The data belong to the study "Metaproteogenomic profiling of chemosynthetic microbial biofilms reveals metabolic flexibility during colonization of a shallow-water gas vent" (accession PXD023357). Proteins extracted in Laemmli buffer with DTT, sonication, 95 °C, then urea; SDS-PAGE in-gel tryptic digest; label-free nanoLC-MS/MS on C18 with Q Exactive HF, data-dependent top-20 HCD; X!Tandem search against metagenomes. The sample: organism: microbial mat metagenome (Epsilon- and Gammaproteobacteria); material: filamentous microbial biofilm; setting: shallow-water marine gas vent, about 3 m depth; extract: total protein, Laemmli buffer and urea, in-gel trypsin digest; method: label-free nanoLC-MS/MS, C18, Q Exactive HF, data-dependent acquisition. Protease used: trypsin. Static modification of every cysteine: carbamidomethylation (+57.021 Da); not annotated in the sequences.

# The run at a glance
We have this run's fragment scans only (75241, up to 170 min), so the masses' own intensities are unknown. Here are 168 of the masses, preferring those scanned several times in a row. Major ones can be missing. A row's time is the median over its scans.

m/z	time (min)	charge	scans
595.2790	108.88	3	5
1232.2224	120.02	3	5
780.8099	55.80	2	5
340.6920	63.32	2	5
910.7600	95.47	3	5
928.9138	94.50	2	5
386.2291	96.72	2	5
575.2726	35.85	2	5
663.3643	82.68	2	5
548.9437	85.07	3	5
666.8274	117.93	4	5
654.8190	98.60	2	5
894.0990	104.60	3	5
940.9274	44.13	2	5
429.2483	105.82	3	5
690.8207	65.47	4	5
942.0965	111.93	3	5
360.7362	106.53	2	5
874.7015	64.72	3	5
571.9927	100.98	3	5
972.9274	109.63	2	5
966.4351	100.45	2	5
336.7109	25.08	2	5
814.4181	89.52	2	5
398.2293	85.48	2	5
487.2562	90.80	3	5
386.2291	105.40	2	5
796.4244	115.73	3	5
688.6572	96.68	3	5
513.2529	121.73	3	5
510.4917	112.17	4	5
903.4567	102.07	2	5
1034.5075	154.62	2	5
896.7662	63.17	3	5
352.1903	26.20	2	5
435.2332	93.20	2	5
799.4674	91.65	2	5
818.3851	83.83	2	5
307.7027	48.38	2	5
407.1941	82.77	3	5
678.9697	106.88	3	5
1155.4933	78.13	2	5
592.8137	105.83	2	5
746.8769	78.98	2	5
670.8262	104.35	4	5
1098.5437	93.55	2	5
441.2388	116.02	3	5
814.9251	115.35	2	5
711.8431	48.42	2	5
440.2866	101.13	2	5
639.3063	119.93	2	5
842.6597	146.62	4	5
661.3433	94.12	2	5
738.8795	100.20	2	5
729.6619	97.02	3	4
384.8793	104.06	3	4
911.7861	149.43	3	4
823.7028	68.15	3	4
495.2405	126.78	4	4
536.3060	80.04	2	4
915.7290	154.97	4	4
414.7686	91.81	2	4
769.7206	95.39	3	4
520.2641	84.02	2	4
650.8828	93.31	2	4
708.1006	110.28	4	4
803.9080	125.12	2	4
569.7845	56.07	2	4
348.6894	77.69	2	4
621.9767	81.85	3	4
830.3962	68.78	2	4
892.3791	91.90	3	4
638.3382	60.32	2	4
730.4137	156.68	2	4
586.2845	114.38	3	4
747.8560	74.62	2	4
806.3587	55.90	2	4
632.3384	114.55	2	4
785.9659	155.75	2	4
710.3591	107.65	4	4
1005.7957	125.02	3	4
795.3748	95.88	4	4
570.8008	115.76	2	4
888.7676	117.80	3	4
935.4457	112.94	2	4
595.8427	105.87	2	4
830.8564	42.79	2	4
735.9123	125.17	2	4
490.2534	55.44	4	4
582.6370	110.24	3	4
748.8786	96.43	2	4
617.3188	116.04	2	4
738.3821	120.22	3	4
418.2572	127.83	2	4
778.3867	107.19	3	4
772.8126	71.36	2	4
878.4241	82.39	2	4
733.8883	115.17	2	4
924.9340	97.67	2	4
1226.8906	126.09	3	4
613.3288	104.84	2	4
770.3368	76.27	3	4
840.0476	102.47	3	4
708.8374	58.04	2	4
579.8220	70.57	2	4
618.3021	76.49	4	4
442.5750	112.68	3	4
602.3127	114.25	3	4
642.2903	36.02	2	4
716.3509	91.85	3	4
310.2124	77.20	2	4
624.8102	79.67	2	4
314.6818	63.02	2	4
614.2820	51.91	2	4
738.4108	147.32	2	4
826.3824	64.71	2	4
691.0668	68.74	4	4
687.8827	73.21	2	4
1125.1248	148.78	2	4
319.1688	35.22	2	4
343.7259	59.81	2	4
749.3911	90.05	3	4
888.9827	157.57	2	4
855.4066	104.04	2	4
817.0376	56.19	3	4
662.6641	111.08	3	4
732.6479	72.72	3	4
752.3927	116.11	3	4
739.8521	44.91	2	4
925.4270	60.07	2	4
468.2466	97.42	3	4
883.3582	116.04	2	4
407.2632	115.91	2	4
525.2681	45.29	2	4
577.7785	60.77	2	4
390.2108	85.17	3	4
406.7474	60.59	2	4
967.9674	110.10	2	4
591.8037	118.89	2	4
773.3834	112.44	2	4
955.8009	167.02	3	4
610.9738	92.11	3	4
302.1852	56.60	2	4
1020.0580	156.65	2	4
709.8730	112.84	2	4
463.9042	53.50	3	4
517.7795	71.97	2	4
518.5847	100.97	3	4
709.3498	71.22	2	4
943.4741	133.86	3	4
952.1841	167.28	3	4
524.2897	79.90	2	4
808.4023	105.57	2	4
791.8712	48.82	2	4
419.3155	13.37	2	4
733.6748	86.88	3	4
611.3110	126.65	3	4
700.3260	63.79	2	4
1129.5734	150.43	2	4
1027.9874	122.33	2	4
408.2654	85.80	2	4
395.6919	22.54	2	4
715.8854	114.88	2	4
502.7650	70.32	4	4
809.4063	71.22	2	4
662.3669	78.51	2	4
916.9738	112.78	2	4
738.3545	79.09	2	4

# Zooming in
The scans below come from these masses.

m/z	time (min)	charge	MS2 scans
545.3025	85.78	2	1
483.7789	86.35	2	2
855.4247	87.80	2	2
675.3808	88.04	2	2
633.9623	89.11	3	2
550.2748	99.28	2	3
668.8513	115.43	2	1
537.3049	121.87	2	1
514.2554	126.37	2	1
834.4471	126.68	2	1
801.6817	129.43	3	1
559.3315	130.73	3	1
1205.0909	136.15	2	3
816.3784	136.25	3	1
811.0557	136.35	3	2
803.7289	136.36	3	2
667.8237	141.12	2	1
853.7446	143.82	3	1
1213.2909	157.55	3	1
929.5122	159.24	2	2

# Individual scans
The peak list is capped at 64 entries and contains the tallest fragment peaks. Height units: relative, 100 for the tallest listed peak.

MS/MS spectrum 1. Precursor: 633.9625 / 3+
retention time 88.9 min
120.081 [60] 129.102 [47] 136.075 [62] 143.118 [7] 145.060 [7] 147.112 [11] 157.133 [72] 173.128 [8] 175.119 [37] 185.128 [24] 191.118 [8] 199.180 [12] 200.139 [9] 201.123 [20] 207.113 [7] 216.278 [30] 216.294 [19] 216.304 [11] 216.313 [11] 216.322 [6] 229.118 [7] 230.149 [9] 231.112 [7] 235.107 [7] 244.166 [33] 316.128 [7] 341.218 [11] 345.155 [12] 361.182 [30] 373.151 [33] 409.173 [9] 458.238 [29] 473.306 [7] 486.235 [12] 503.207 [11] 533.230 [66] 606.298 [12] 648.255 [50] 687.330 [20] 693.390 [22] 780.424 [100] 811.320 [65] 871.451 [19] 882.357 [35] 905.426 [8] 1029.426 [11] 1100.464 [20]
First choice: no reliable match

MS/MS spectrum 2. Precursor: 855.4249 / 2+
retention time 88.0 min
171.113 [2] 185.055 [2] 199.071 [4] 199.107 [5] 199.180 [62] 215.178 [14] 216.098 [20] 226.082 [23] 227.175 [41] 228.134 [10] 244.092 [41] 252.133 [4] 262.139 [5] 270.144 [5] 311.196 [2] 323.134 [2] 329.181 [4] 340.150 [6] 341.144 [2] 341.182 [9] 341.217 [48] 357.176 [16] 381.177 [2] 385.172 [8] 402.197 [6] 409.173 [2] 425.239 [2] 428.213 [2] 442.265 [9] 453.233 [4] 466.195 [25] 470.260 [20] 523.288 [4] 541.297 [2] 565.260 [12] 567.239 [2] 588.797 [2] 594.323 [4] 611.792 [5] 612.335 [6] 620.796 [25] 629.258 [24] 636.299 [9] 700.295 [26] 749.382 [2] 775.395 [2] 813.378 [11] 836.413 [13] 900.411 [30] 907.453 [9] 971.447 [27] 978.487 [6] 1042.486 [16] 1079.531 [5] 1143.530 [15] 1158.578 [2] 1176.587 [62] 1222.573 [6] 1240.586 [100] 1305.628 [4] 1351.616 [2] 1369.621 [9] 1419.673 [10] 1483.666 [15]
First choice: IINEPTAASLAYGM[Oxidation]DK - 0.99
What each peak is: y2 262.139; y3 409.173; y4 466.195; y5 629.258; y6 700.295; y7 813.378; y8 900.411; y9 971.447; y10 1042.486; y11 1143.530; y12 1240.586; y12^2 620.796; y13 1369.621; y14 1483.666; b2 227.175; b3 341.217; b4 470.260; y4-CH4SO 402.197; y5-CH4SO 565.260; y6-CH4SO 636.299; y7-CH4SO 749.382; y8-CH4SO 836.413; y9-CH4SO 907.453; y10-CH4SO 978.487; y11-CH4SO 1079.531; y12-CH4SO 1176.587; y12-H2O 1222.573; y12-CH4SO^2 588.797; y12-H2O^2 611.792; y13-CH4SO 1305.628; y13-H2O 1351.616; y14-CH4SO 1419.673; b4-NH3 453.233; a2 199.180; a4 442.265; int(PT-CO) 171.113; int(PT) 199.107; int(NE-CO) 216.098; int(NE-H2O) 226.082; int(IN) 228.134; int(NE) 244.092; int(PTA-H2O) 252.133; int(PTA) 270.144; int(NEP-H2O) 323.134; int(NEP) 341.144; int(PTAA) 341.182; int(INE) 357.176; int(PTAAS) 428.213; int(PTAASL) 541.297

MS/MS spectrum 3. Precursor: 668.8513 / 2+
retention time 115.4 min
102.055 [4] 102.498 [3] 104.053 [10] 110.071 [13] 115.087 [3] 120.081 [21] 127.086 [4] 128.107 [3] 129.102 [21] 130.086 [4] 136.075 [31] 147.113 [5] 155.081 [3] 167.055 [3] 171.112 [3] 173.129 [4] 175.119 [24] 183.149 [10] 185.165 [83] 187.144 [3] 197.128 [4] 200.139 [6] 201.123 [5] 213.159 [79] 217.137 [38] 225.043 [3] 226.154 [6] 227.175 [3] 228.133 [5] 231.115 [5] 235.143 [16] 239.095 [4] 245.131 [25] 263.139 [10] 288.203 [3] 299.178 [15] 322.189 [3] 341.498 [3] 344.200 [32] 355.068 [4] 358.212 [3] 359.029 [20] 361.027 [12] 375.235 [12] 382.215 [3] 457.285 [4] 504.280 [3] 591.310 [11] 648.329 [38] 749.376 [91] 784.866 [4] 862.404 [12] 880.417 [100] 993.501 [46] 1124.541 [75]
First choice: LVMLM[Oxidation]TGAQ[Deamidated]SIR - 0.98
What each peak is: y1 175.119; y2 288.203; y3 375.235; y4 504.280; y8 880.417; y9 993.501; y10 1124.541; b2 213.159; b3 344.200; b4 457.285; y3-NH3 358.212; y8-H2O 862.404; a2 185.165; int(SI-CO) 173.129; int(SI) 201.123; int(ML-CO) 217.137; int(VM) 231.115; int(ML) 245.131; Imm-M 104.053

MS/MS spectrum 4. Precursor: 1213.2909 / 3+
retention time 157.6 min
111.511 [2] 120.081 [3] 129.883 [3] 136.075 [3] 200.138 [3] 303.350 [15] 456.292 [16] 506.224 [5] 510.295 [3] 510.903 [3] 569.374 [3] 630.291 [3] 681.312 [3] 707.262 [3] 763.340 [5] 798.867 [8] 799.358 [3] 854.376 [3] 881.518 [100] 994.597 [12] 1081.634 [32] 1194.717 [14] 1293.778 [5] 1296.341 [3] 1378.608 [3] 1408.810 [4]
First choice: LAGMTGTAQTEATEFAEIYN[Deamidated]LEVLSIPTNLPIAR with an M+2 precursor - 0.45; alternatively LAGMTGTAQ[Deamidated]TEATEFAEIYNLEVLSIPTNLPIAR with an M+2 precursor - 0.10
What each peak is for the leading candidate: y4 456.292; y5 569.374; y8 881.518; y9 994.597; y10 1081.634; y11 1194.717; y12 1293.778; Imm-F 120.081; Imm-Y 136.075

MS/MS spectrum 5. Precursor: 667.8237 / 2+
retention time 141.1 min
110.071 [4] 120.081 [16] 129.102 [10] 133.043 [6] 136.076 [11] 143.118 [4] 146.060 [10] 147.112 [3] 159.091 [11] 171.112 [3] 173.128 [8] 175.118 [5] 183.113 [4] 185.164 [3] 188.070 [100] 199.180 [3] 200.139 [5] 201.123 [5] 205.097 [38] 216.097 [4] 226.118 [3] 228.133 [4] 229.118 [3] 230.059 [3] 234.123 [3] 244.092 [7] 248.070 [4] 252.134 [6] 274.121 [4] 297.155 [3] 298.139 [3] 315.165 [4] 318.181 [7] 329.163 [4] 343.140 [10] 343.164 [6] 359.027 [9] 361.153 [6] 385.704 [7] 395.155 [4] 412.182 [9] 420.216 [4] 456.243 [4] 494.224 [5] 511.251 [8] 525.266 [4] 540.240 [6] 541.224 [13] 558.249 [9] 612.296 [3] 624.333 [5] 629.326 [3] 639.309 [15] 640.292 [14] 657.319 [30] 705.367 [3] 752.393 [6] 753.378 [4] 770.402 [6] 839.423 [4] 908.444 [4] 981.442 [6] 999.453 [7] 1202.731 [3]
First choice: QSVGGEVLCSIW - 0.99
What each peak is: y1 205.097; y2 318.181; b2 216.097; b3 315.165; b6 558.249; b7 657.319; b8 770.402; b3-H2O 297.155; b3-NH3 298.139; b5-NH3 412.182; b6-H2O 540.240; b6-NH3 541.224; b7-H2O 639.309; b7-NH3 640.292; b8-H2O 752.393; b8-NH3 753.378; b10-H2O 999.453; a7 629.326; int(GGE) 244.092; int(LCS-H2O) 343.140; int(LCS) 361.153; Imm-C(cam) 133.043; Imm-W 159.091

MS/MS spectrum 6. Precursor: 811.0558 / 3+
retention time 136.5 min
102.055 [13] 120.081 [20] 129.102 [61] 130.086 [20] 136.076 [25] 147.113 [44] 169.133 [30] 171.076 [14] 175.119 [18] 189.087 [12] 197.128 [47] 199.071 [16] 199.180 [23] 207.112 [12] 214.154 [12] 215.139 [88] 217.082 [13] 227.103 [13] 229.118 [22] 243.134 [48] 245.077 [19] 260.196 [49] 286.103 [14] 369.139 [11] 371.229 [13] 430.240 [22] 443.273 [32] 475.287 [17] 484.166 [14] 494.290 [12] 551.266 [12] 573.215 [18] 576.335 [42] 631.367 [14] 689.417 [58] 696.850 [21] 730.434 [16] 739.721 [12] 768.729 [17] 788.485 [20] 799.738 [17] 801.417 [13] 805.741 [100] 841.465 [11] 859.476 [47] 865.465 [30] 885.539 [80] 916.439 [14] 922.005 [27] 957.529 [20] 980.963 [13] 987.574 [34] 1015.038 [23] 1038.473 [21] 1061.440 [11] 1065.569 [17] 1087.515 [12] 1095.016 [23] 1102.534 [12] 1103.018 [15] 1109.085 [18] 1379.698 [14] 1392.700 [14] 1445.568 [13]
First choice: ELLDEYEFPGDDTPIVTGSALK + a sodium ion in place of a proton (+21.982 Da) (site open) - 0.90
What each peak is: y1 147.113; y2 260.196; y5 475.287; y6 576.335; y8 788.485; y9 885.539; y9^2 443.273; y14 1392.700; y14^2 696.850; y17^2 916.439; y18^2 980.963; y19^2 1038.473; y20^2 1095.016; b2 243.134; b12 1445.568; y1-H2O 129.102; y1-NH3 130.086; a1 102.055; a2 215.139; int(IVTG) 371.229; Imm-F 120.081; Imm-Y 136.076

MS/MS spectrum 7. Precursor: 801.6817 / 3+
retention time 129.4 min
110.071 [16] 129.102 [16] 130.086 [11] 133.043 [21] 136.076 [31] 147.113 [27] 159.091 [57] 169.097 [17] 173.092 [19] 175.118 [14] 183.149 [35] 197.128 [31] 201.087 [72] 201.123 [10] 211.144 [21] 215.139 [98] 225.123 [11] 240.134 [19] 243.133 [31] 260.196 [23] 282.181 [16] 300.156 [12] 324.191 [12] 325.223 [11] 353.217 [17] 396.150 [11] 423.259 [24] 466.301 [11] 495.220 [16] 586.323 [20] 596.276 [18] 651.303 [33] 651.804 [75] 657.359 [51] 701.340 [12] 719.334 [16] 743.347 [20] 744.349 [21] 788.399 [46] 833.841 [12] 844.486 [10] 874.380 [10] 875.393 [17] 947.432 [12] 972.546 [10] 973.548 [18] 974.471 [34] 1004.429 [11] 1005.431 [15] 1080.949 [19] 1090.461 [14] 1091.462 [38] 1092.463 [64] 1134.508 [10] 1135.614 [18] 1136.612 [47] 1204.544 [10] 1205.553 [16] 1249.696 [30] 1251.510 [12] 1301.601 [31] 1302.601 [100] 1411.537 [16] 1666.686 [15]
First choice: ELVEEHPMCSGCWMAYYIK - 0.99
What each peak is: y1 147.113; y2 260.196; y3 423.259; y4 586.323; y5 657.359; y6 788.399; y7 974.471; y8 1134.508; y13 1666.686; y13^2 833.841; y17^2 1080.949; b2 243.133; y1-H2O 129.102; y1-NH3 130.086; b2-H2O 225.123; b3-H2O 324.191; b6-H2O 719.334; b8-H2O 947.432; b11-H2O 1251.510; b12-H2O 1411.537; a2 215.139; int(EEH) 396.150; int(VEEH) 495.220; Imm-H 110.071; Imm-C(cam) 133.043; Imm-Y 136.076; Imm-W 159.091

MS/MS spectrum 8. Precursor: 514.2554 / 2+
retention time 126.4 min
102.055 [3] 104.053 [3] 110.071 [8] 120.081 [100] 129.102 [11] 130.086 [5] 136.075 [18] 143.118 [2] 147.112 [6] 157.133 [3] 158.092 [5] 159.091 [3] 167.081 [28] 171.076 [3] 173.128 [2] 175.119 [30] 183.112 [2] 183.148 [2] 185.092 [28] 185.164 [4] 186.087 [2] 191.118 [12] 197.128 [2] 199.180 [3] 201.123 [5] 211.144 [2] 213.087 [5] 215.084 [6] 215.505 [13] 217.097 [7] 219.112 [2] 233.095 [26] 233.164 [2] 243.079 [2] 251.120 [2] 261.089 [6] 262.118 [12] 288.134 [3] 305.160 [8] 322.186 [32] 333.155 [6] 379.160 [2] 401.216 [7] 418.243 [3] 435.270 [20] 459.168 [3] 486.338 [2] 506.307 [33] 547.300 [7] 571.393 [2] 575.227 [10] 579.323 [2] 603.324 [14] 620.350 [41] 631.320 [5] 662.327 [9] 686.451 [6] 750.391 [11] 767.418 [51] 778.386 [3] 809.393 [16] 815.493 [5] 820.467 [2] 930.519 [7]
First choice: EMFNALFR - 0.99
What each peak is: y1 175.119; y2 322.186; y3 435.270; y4 506.307; y5 620.350; y6 767.418; b2 261.089; y1-NH3 158.092; y2-NH3 305.160; y3-NH3 418.243; y5-NH3 603.324; y6-NH3 750.391; b2-H2O 243.079; b5-H2O 575.227; a1 102.055; a2 233.095; int(NA) 186.087; int(FN) 262.118; int(FNA) 333.155; Imm-M 104.053; Imm-F 120.081

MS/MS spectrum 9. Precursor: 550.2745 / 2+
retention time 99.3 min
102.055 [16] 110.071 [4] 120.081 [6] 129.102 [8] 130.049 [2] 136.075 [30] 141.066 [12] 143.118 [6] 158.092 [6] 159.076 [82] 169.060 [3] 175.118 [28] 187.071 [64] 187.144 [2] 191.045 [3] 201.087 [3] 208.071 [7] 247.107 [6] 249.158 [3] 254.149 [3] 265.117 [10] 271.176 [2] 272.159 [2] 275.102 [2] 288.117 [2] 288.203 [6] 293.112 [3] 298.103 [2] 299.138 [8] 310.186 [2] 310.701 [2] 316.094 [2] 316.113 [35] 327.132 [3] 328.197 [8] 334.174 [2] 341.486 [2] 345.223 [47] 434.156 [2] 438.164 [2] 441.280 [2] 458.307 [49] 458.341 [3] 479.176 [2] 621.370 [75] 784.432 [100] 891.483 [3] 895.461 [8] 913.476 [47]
First choice: unassigned

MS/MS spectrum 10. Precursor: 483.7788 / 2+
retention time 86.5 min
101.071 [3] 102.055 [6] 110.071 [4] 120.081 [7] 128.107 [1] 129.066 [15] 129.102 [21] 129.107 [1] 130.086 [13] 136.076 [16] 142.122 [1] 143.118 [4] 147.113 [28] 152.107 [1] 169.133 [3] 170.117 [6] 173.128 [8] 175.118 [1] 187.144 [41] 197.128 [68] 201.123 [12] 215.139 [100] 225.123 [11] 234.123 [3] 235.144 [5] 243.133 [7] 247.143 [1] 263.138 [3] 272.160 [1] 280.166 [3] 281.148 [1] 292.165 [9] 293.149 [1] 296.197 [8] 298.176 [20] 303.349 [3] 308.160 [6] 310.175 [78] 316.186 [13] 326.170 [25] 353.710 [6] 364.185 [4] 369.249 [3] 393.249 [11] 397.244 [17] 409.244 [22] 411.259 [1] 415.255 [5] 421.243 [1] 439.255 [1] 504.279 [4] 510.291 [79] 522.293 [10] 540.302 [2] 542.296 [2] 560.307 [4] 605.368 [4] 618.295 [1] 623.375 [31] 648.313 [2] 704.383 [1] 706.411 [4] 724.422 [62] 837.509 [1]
First choice: EITLTVYK - 0.99
What each peak is: y1 147.113; y2 310.175; y3 409.244; y4 510.291; y5 623.375; y6 724.422; y7 837.509; b2 243.133; y1-H2O 129.102; y1-NH3 130.086; y2-H2O 292.165; y2-NH3 293.149; y5-H2O 605.368; y6-H2O 706.411; y6-H2O^2 353.710; b2-H2O 225.123; b3-H2O 326.170; b4-H2O 439.255; b5-H2O 540.302; a1 102.055; a2 215.139; a3 316.186; int(TV-CO) 173.128; int(TV) 201.123; int(VY-CO) 235.144; int(VY) 263.138; int(TVY) 364.185; int(TLTV) 415.255; Imm-Y 136.076

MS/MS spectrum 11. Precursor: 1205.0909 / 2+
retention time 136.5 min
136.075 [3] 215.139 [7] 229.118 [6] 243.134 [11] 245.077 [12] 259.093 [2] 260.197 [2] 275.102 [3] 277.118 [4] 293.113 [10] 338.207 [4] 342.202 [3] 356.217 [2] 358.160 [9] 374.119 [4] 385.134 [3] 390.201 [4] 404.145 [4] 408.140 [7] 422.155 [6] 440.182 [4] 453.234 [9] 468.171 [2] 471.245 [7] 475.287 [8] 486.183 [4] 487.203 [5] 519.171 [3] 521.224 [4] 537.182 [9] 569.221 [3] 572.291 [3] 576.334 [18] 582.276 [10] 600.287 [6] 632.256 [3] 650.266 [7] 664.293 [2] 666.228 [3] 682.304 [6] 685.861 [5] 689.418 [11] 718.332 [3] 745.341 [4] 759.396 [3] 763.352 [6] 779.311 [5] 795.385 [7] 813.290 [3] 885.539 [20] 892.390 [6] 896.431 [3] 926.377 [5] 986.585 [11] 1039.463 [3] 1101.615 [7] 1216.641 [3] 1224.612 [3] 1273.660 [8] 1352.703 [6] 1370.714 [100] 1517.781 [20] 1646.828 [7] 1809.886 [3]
Relative to scan 6, this peptide measures about 21.98 Da lighter. Shared peaks include that scan's b2, y2, y5, y6 and y9. Moved by the same mass, divided by the ion's charge: scan 6's y14 to 1370.714, y14^2 to 685.861.
First choice: ELLDEYEFPGDDTPIVTGSALK - 0.85; alternatively ELLDEYEFPGDDTPVITGSALK - 0.10
What each peak is for the leading candidate: y2 260.197; y5 475.287; y6 576.334; y9 885.539; y10 986.585; y11 1101.615; y12 1216.641; y13 1273.660; y14 1370.714; y14^2 685.861; y15 1517.781; y15^2 759.396; y16 1646.828; y17 1809.886; b2 243.134; b3 356.217; b4 471.245; b5 600.287; b6 763.352; b7 892.390; b8 1039.463; y14-H2O 1352.703; b3-H2O 338.207; b4-H2O 453.234; b5-H2O 582.276; b6-H2O 745.341; a2 215.139; a5 572.291; int(LD) 229.118; int(DE) 245.077; int(EY-H2O) 275.102; int(EF) 277.118; int(EY) 293.113; int(LLD) 342.202; int(LDE) 358.160; int(PGDD) 385.134; int(EYE-H2O) 404.145; int(DEY) 408.140; int(EYE) 422.155; int(YEF) 440.182; int(PGDDT) 486.183; int(LDEY) 521.224; int(DEYE) 537.182; int(EYEF) 569.221; Imm-Y 136.075

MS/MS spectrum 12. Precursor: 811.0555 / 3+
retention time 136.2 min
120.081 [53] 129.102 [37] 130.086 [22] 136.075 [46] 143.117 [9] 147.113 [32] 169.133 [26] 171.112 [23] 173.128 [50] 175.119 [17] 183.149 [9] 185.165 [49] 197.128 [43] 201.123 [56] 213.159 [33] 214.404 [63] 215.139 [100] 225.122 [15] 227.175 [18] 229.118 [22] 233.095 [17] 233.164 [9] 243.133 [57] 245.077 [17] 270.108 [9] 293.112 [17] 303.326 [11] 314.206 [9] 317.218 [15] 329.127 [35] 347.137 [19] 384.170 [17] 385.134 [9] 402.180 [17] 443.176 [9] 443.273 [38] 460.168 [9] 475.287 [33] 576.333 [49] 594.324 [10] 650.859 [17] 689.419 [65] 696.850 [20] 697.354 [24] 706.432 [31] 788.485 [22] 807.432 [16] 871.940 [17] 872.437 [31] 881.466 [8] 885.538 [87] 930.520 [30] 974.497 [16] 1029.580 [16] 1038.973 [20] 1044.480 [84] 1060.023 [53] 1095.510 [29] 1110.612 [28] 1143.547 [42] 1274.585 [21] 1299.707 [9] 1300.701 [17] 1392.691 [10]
First choice: ELLDEYEFPGDDTPIVTGSALK with a sodium ion in place of a proton (+21.982 Da); the site is not settled - 0.40
What each peak is: y1 147.113; y5 475.287; y6 576.333; y8 788.485; y9 885.538; y9^2 443.273; y14 1392.691; y14^2 696.850; b2 243.133; y1-H2O 129.102; y1-NH3 130.086; y3-NH3 314.206; y4-NH3^2 201.123; b2-H2O 225.122; a2 215.139; Imm-F 120.081; Imm-Y 136.075; y14^2 13C 697.354

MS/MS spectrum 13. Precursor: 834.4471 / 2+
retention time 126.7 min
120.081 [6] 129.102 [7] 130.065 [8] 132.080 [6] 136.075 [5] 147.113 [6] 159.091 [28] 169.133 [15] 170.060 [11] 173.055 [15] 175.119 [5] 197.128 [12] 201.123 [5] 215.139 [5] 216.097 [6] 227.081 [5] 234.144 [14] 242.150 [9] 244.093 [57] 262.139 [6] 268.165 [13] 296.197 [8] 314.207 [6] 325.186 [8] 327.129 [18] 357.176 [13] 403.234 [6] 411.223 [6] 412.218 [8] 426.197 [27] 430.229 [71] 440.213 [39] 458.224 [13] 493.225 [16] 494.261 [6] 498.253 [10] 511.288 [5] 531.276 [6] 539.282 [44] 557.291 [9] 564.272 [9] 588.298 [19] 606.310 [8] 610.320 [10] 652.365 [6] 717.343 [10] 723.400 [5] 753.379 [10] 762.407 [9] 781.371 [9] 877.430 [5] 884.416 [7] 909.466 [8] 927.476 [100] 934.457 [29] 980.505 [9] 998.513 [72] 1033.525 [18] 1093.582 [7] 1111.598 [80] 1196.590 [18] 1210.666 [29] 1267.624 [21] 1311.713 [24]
First choice: DGALTVIAPLEGTPADK - 0.90; alternatively DGALTVIAPIEGTPADK - 0.10
What each peak is for the leading candidate: y1 147.113; y2 262.139; y4 430.229; y5 531.276; y6 588.298; y7 717.343; y9 927.476; y10 998.513; y11 1111.598; y12 1210.666; y13 1311.713; b2 173.055; b3 244.093; b4 357.176; b5 458.224; b6 557.291; y1-H2O 129.102; y4-H2O 412.218; y9-H2O 909.466; y10-H2O 980.505; y11-H2O 1093.582; b5-H2O 440.213; b6-H2O 539.282; b7-H2O 652.365; b8-H2O 723.400; a3 216.097; int(LT-H2O) 197.128; int(TV) 201.123; int(LT) 215.139; int(GAL) 242.150; int(LTV-H2O) 296.197; int(LTV) 314.207; int(APLE) 411.223; int(PLEGT) 498.253

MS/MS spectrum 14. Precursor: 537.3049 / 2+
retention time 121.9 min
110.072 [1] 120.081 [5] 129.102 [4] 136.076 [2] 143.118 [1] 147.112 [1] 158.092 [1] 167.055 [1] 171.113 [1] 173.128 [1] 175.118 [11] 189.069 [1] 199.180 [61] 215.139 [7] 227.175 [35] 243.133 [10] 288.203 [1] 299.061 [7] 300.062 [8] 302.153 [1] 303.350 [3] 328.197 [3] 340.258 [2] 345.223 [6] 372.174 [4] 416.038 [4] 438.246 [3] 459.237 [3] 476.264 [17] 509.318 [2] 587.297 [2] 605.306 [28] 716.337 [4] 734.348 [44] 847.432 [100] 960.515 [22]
First choice: ILLEEMGLR - 0.99
What each peak is: y1 175.118; y2 288.203; y3 345.223; y4 476.264; y5 605.306; y6 734.348; y7 847.432; y8 960.515; b2 227.175; b3 340.258; y1-NH3 158.092; y3-NH3 328.197; y4-NH3 459.237; y5-H2O 587.297; y6-H2O 716.337; a2 199.180; int(GL-CO) 143.118; int(GL) 171.113; int(MG) 189.069; int(LE-CO) 215.139; int(LE) 243.133; int(MGL) 302.153; int(LEE) 372.174

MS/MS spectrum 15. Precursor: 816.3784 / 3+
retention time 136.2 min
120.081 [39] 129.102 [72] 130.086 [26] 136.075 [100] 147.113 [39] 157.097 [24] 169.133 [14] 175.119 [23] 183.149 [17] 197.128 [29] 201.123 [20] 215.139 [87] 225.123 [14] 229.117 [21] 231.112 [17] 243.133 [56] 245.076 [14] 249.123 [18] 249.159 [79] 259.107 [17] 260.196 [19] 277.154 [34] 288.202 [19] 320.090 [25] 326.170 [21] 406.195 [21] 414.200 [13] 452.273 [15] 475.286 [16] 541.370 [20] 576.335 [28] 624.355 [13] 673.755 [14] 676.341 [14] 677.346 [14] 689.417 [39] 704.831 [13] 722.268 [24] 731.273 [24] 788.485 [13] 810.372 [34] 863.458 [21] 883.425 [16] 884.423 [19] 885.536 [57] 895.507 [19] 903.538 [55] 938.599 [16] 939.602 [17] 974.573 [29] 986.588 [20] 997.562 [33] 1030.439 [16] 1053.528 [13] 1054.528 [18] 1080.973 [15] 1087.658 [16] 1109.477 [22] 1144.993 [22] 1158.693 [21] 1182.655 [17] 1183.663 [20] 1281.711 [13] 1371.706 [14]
First choice: ELLDEYEFPGDDTPIVTGSALK, carrying a calcium ion in place of two protons (+37.947 Da) at an undetermined site - 0.40
What each peak is: y1 147.113; y2 260.196; y5 475.286; y6 576.335; y8 788.485; y9 885.536; y10 986.588; y14^2 704.831; b2 243.133; y1-H2O 129.102; y1-NH3 130.086; y4-NH3^2 201.123; b2-H2O 225.123; a2 215.139; precursor-H2O^3 810.372; Imm-F 120.081; Imm-Y 136.075

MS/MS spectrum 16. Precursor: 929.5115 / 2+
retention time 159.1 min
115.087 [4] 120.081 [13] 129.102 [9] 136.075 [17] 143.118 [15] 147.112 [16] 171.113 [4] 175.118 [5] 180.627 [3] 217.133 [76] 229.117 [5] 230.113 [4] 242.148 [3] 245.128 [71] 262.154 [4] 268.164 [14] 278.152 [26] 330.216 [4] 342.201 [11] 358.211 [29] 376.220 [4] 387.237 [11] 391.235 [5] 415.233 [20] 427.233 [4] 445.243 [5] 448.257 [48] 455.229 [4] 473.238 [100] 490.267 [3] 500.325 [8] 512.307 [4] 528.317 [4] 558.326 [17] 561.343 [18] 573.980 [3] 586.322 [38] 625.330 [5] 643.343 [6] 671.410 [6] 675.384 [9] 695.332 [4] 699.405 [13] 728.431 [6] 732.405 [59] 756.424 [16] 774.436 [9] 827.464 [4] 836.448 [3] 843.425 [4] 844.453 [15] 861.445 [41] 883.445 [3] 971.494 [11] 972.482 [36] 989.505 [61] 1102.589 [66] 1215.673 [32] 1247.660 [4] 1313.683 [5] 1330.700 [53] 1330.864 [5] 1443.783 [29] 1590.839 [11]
First choice: GLPFLDLIQEGNIGLMK - 0.99
What each peak is: y1 147.112; y2 278.152; y3 391.235; y4 448.257; y5 561.343; y6 675.384; y7 732.405; y8 861.445; y9 989.505; y10 1102.589; y11 1215.673; y12 1330.700; y13 1443.783; y14 1590.839; y15^2 844.453; b2 171.113; b3 268.164; b4 415.233; b5 528.317; b6 643.343; b7 756.424; y1-H2O 129.102; y9-H2O 971.494; y9-NH3 972.482; y12-NH3 1313.683; b6-H2O 625.330; a2 143.118; a4 387.237; a5 500.325; a7 728.431; int(PF-CO) 217.133; int(LD) 229.117; int(IQ) 242.148; int(PF) 245.128; int(LDL) 342.201; int(LPF) 358.211; int(PFLD) 473.238; int(PFLDL) 586.322; int(PFLDLI) 699.405; Imm-F 120.081

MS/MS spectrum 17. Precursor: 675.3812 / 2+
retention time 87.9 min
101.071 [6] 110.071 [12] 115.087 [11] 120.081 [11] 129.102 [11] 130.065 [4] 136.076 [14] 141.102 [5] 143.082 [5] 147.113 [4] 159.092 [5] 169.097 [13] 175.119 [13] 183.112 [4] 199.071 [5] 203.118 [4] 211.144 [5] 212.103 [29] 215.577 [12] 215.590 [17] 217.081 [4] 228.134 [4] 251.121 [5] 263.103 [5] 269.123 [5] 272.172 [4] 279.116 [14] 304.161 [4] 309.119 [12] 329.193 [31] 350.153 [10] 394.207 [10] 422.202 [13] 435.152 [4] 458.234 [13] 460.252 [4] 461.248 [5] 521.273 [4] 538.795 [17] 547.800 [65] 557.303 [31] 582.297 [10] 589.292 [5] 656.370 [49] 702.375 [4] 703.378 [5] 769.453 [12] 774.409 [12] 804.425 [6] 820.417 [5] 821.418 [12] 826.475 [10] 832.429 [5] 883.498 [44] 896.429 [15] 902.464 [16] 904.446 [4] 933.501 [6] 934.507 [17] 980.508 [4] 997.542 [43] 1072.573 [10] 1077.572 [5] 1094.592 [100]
First choice: AAIPNGGIVVEGPR - 0.99
What each peak is: y1 175.119; y2 272.172; y3 329.193; y4 458.234; y5 557.303; y6 656.370; y7 769.453; y8 826.475; y9 883.498; y10 997.542; y11 1094.592; y11^2 547.800; b2 143.082; y10-NH3 980.508; y11-NH3 1077.572; y11-H2O^2 538.795; a2 115.087; int(IP) 211.144; int(PN) 212.103; int(GGI) 228.134; int(PNG) 269.123

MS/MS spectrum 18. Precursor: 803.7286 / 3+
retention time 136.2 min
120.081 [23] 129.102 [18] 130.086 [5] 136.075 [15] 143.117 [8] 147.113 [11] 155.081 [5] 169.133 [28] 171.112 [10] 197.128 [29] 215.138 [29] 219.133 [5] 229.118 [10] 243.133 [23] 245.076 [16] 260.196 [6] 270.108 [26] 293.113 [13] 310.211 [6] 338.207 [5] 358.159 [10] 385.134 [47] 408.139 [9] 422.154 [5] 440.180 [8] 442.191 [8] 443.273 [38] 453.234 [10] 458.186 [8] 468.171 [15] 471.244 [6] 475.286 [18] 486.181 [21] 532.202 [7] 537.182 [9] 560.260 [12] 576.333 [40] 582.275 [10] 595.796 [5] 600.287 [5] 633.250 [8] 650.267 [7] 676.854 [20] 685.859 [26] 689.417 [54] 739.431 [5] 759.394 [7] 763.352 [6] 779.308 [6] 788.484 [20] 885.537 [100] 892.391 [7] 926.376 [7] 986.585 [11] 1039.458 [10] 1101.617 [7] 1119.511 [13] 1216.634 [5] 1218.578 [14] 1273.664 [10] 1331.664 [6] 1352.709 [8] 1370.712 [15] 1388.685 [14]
The same neutral mass as scan 11, in a different charge state and at about the same time. Shared peaks include that scan's y9, y10, y11, y12, y13, y14, y14^2 and y15^2.
First choice: ELLDEYEFPGDDTPIVTGSALK - 0.99
What each peak is: y1 147.113; y2 260.196; y5 475.286; y6 576.333; y7^2 338.207; y8 788.484; y9 885.537; y9^2 443.273; y10 986.585; y11 1101.617; y12 1216.634; y13 1273.664; y14 1370.712; y14^2 685.859; y15^2 759.394; b2 243.133; b4 471.244; b5 600.287; b6 763.352; b7 892.391; b8 1039.458; y1-H2O 129.102; y1-NH3 130.086; y14-H2O 1352.709; y14-H2O^2 676.854; b4-H2O 453.234; b5-H2O 582.275; a2 215.138; int(PG) 155.081; int(LD) 229.118; int(DE) 245.076; int(PGD) 270.108; int(EY) 293.113; int(PIV) 310.211; int(LDE) 358.159; int(PGDD) 385.134; int(DEY) 408.139; int(EYE) 422.154; int(YEF) 440.180; int(PGDDT) 486.181; int(DEYE) 537.182; Imm-F 120.081; Imm-Y 136.075

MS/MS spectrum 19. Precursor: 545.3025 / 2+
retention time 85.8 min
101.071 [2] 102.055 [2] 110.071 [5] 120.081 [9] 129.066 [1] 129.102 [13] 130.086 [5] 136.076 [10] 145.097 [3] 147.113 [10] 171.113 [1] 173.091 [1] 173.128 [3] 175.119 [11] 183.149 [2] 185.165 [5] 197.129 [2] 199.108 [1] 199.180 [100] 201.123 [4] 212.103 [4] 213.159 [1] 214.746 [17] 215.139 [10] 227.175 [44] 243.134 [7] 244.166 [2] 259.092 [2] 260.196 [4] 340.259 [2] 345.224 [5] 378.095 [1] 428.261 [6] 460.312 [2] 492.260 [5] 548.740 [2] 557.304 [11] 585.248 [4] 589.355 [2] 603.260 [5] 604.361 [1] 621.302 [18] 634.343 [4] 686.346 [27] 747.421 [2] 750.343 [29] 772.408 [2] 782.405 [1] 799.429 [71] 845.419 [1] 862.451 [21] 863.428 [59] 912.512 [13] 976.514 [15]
Compared with scan 14, this peptide measures about 16.00 Da heavier. Shared peaks include that scan's b2, b3, y1 and y3. Moved by the same mass: that scan's y4 to 492.260, y5 to 621.302, y6 to 750.343, y7 to 863.428, y8 to 976.514.
First choice: ILLEEM[Oxidation]GLR - 0.99
What each peak is: y1 175.119; y3 345.224; y4 492.260; y5 621.302; y6 750.343; y7 863.428; y8 976.514; b2 227.175; b3 340.259; y4-CH4SO 428.261; y5-CH4SO 557.304; y6-CH4SO 686.346; y7-CH4SO 799.429; y7-H2O 845.419; y8-CH4SO 912.512; a2 199.180; int(GL) 171.113; int(LE-CO) 215.139; int(LE) 243.134; int(EE) 259.092; Imm-E 102.055

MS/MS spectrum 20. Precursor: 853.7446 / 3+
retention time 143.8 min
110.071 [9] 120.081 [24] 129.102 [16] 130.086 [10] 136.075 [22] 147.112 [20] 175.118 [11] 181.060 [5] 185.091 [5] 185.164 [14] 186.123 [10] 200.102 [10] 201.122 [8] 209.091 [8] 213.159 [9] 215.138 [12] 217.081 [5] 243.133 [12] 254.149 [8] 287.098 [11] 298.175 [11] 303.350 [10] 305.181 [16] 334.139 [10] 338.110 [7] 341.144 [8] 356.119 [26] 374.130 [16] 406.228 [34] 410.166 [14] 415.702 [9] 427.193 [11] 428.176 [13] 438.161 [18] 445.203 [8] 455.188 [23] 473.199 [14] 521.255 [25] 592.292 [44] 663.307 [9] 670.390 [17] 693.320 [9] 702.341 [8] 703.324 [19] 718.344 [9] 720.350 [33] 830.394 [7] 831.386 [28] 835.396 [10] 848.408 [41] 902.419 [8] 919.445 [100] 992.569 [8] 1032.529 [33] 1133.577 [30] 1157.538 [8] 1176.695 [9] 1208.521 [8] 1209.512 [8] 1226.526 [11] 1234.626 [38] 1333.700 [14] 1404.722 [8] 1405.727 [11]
First choice: GDNSVGEFYSVAVTTLAQQADTGTK - 0.99
What each peak is: y1 147.112; y3 305.181; y4 406.228; y5 521.255; y6 592.292; y7 720.350; y8 848.408; y9 919.445; y10 1032.529; y11 1133.577; y12 1234.626; y13 1333.700; y14 1404.722; b3 287.098; b4 374.130; b5 473.199; b12 1226.526; y1-H2O 129.102; y1-NH3 130.086; y7-H2O 702.341; y7-NH3 703.324; y8-H2O 830.394; y8-NH3 831.386; y8-H2O^2 415.702; y9-NH3 902.419; b4-H2O 356.119; b5-H2O 455.188; b12-H2O 1208.521; b12-NH3 1209.512; a5 445.203; int(AQ) 200.102; int(VT) 201.122; int(TL) 215.138; int(DT) 217.081; int(GEF) 334.139; Imm-F 120.081; Imm-Y 136.075; y14 13C 1405.727

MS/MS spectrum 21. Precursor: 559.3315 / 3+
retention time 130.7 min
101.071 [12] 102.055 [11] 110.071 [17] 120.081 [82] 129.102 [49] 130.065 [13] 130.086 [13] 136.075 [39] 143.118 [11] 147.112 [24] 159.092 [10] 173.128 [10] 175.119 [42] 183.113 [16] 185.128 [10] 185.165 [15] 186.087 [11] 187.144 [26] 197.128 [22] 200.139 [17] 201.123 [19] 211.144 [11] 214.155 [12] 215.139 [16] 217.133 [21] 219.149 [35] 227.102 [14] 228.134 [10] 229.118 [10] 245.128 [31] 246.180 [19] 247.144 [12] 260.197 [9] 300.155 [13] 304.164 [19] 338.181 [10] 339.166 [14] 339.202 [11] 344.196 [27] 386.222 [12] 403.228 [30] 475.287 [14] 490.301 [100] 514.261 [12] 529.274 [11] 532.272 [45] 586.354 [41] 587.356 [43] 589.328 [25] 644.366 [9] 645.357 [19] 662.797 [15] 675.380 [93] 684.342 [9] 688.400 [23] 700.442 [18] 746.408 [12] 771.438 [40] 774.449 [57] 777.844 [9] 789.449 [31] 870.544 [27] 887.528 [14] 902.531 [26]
First choice: KFLGEITLVGQPFVK - 0.99
What each peak is: y1 147.112; y2 246.180; y3^2 197.128; y4 490.301; y6 675.380; y7 774.449; y8 887.528; y12^2 644.366; b6 688.400; b7 789.449; b8 902.531; y1-H2O 129.102; y1-NH3 130.086; b7-H2O 771.438; b7-H2O^2 386.222; int(LGE) 300.155; int(PFV) 344.196; Imm-Q 101.071; Imm-E 102.055; Imm-F 120.081

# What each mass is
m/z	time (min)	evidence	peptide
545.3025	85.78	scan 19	ILLEEM[Oxidation]GLR
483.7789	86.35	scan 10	EITLTVYK
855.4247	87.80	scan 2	IINEPTAASLAYGM[Oxidation]DK
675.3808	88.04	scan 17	AAIPNGGIVVEGPR
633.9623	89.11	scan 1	no label
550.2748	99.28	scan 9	no label
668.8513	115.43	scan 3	LVMLM[Oxidation]TGAQ[Deamidated]SIR
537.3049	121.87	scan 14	ILLEEMGLR
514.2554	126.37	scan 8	EMFNALFR
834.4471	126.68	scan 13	DGALTVIAPLEGTPADK
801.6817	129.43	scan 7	ELVEEHPMCSGCWMAYYIK
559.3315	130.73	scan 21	KFLGEITLVGQPFVK
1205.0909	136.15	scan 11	ELLDEYEFPGDDTPIVTGSALK
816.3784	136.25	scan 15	ELLDEYEFPGDDTPIVTGSALK + a calcium ion in place of two protons (+37.947 Da) (site open) (only a guess)
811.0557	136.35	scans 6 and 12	ELLDEYEFPGDDTPIVTGSALK plus a sodium ion in place of a proton (+21.982 Da), site not determined
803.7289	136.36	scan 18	ELLDEYEFPGDDTPIVTGSALK
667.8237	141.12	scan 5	QSVGGEVLCSIW
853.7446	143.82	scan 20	GDNSVGEFYSVAVTTLAQQADTGTK
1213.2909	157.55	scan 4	LAGMTGTAQTEATEFAEIYN[Deamidated]LEVLSIPTNLPIAR with an M+2 precursor (only a guess)
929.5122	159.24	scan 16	GLPFLDLIQEGNIGLMK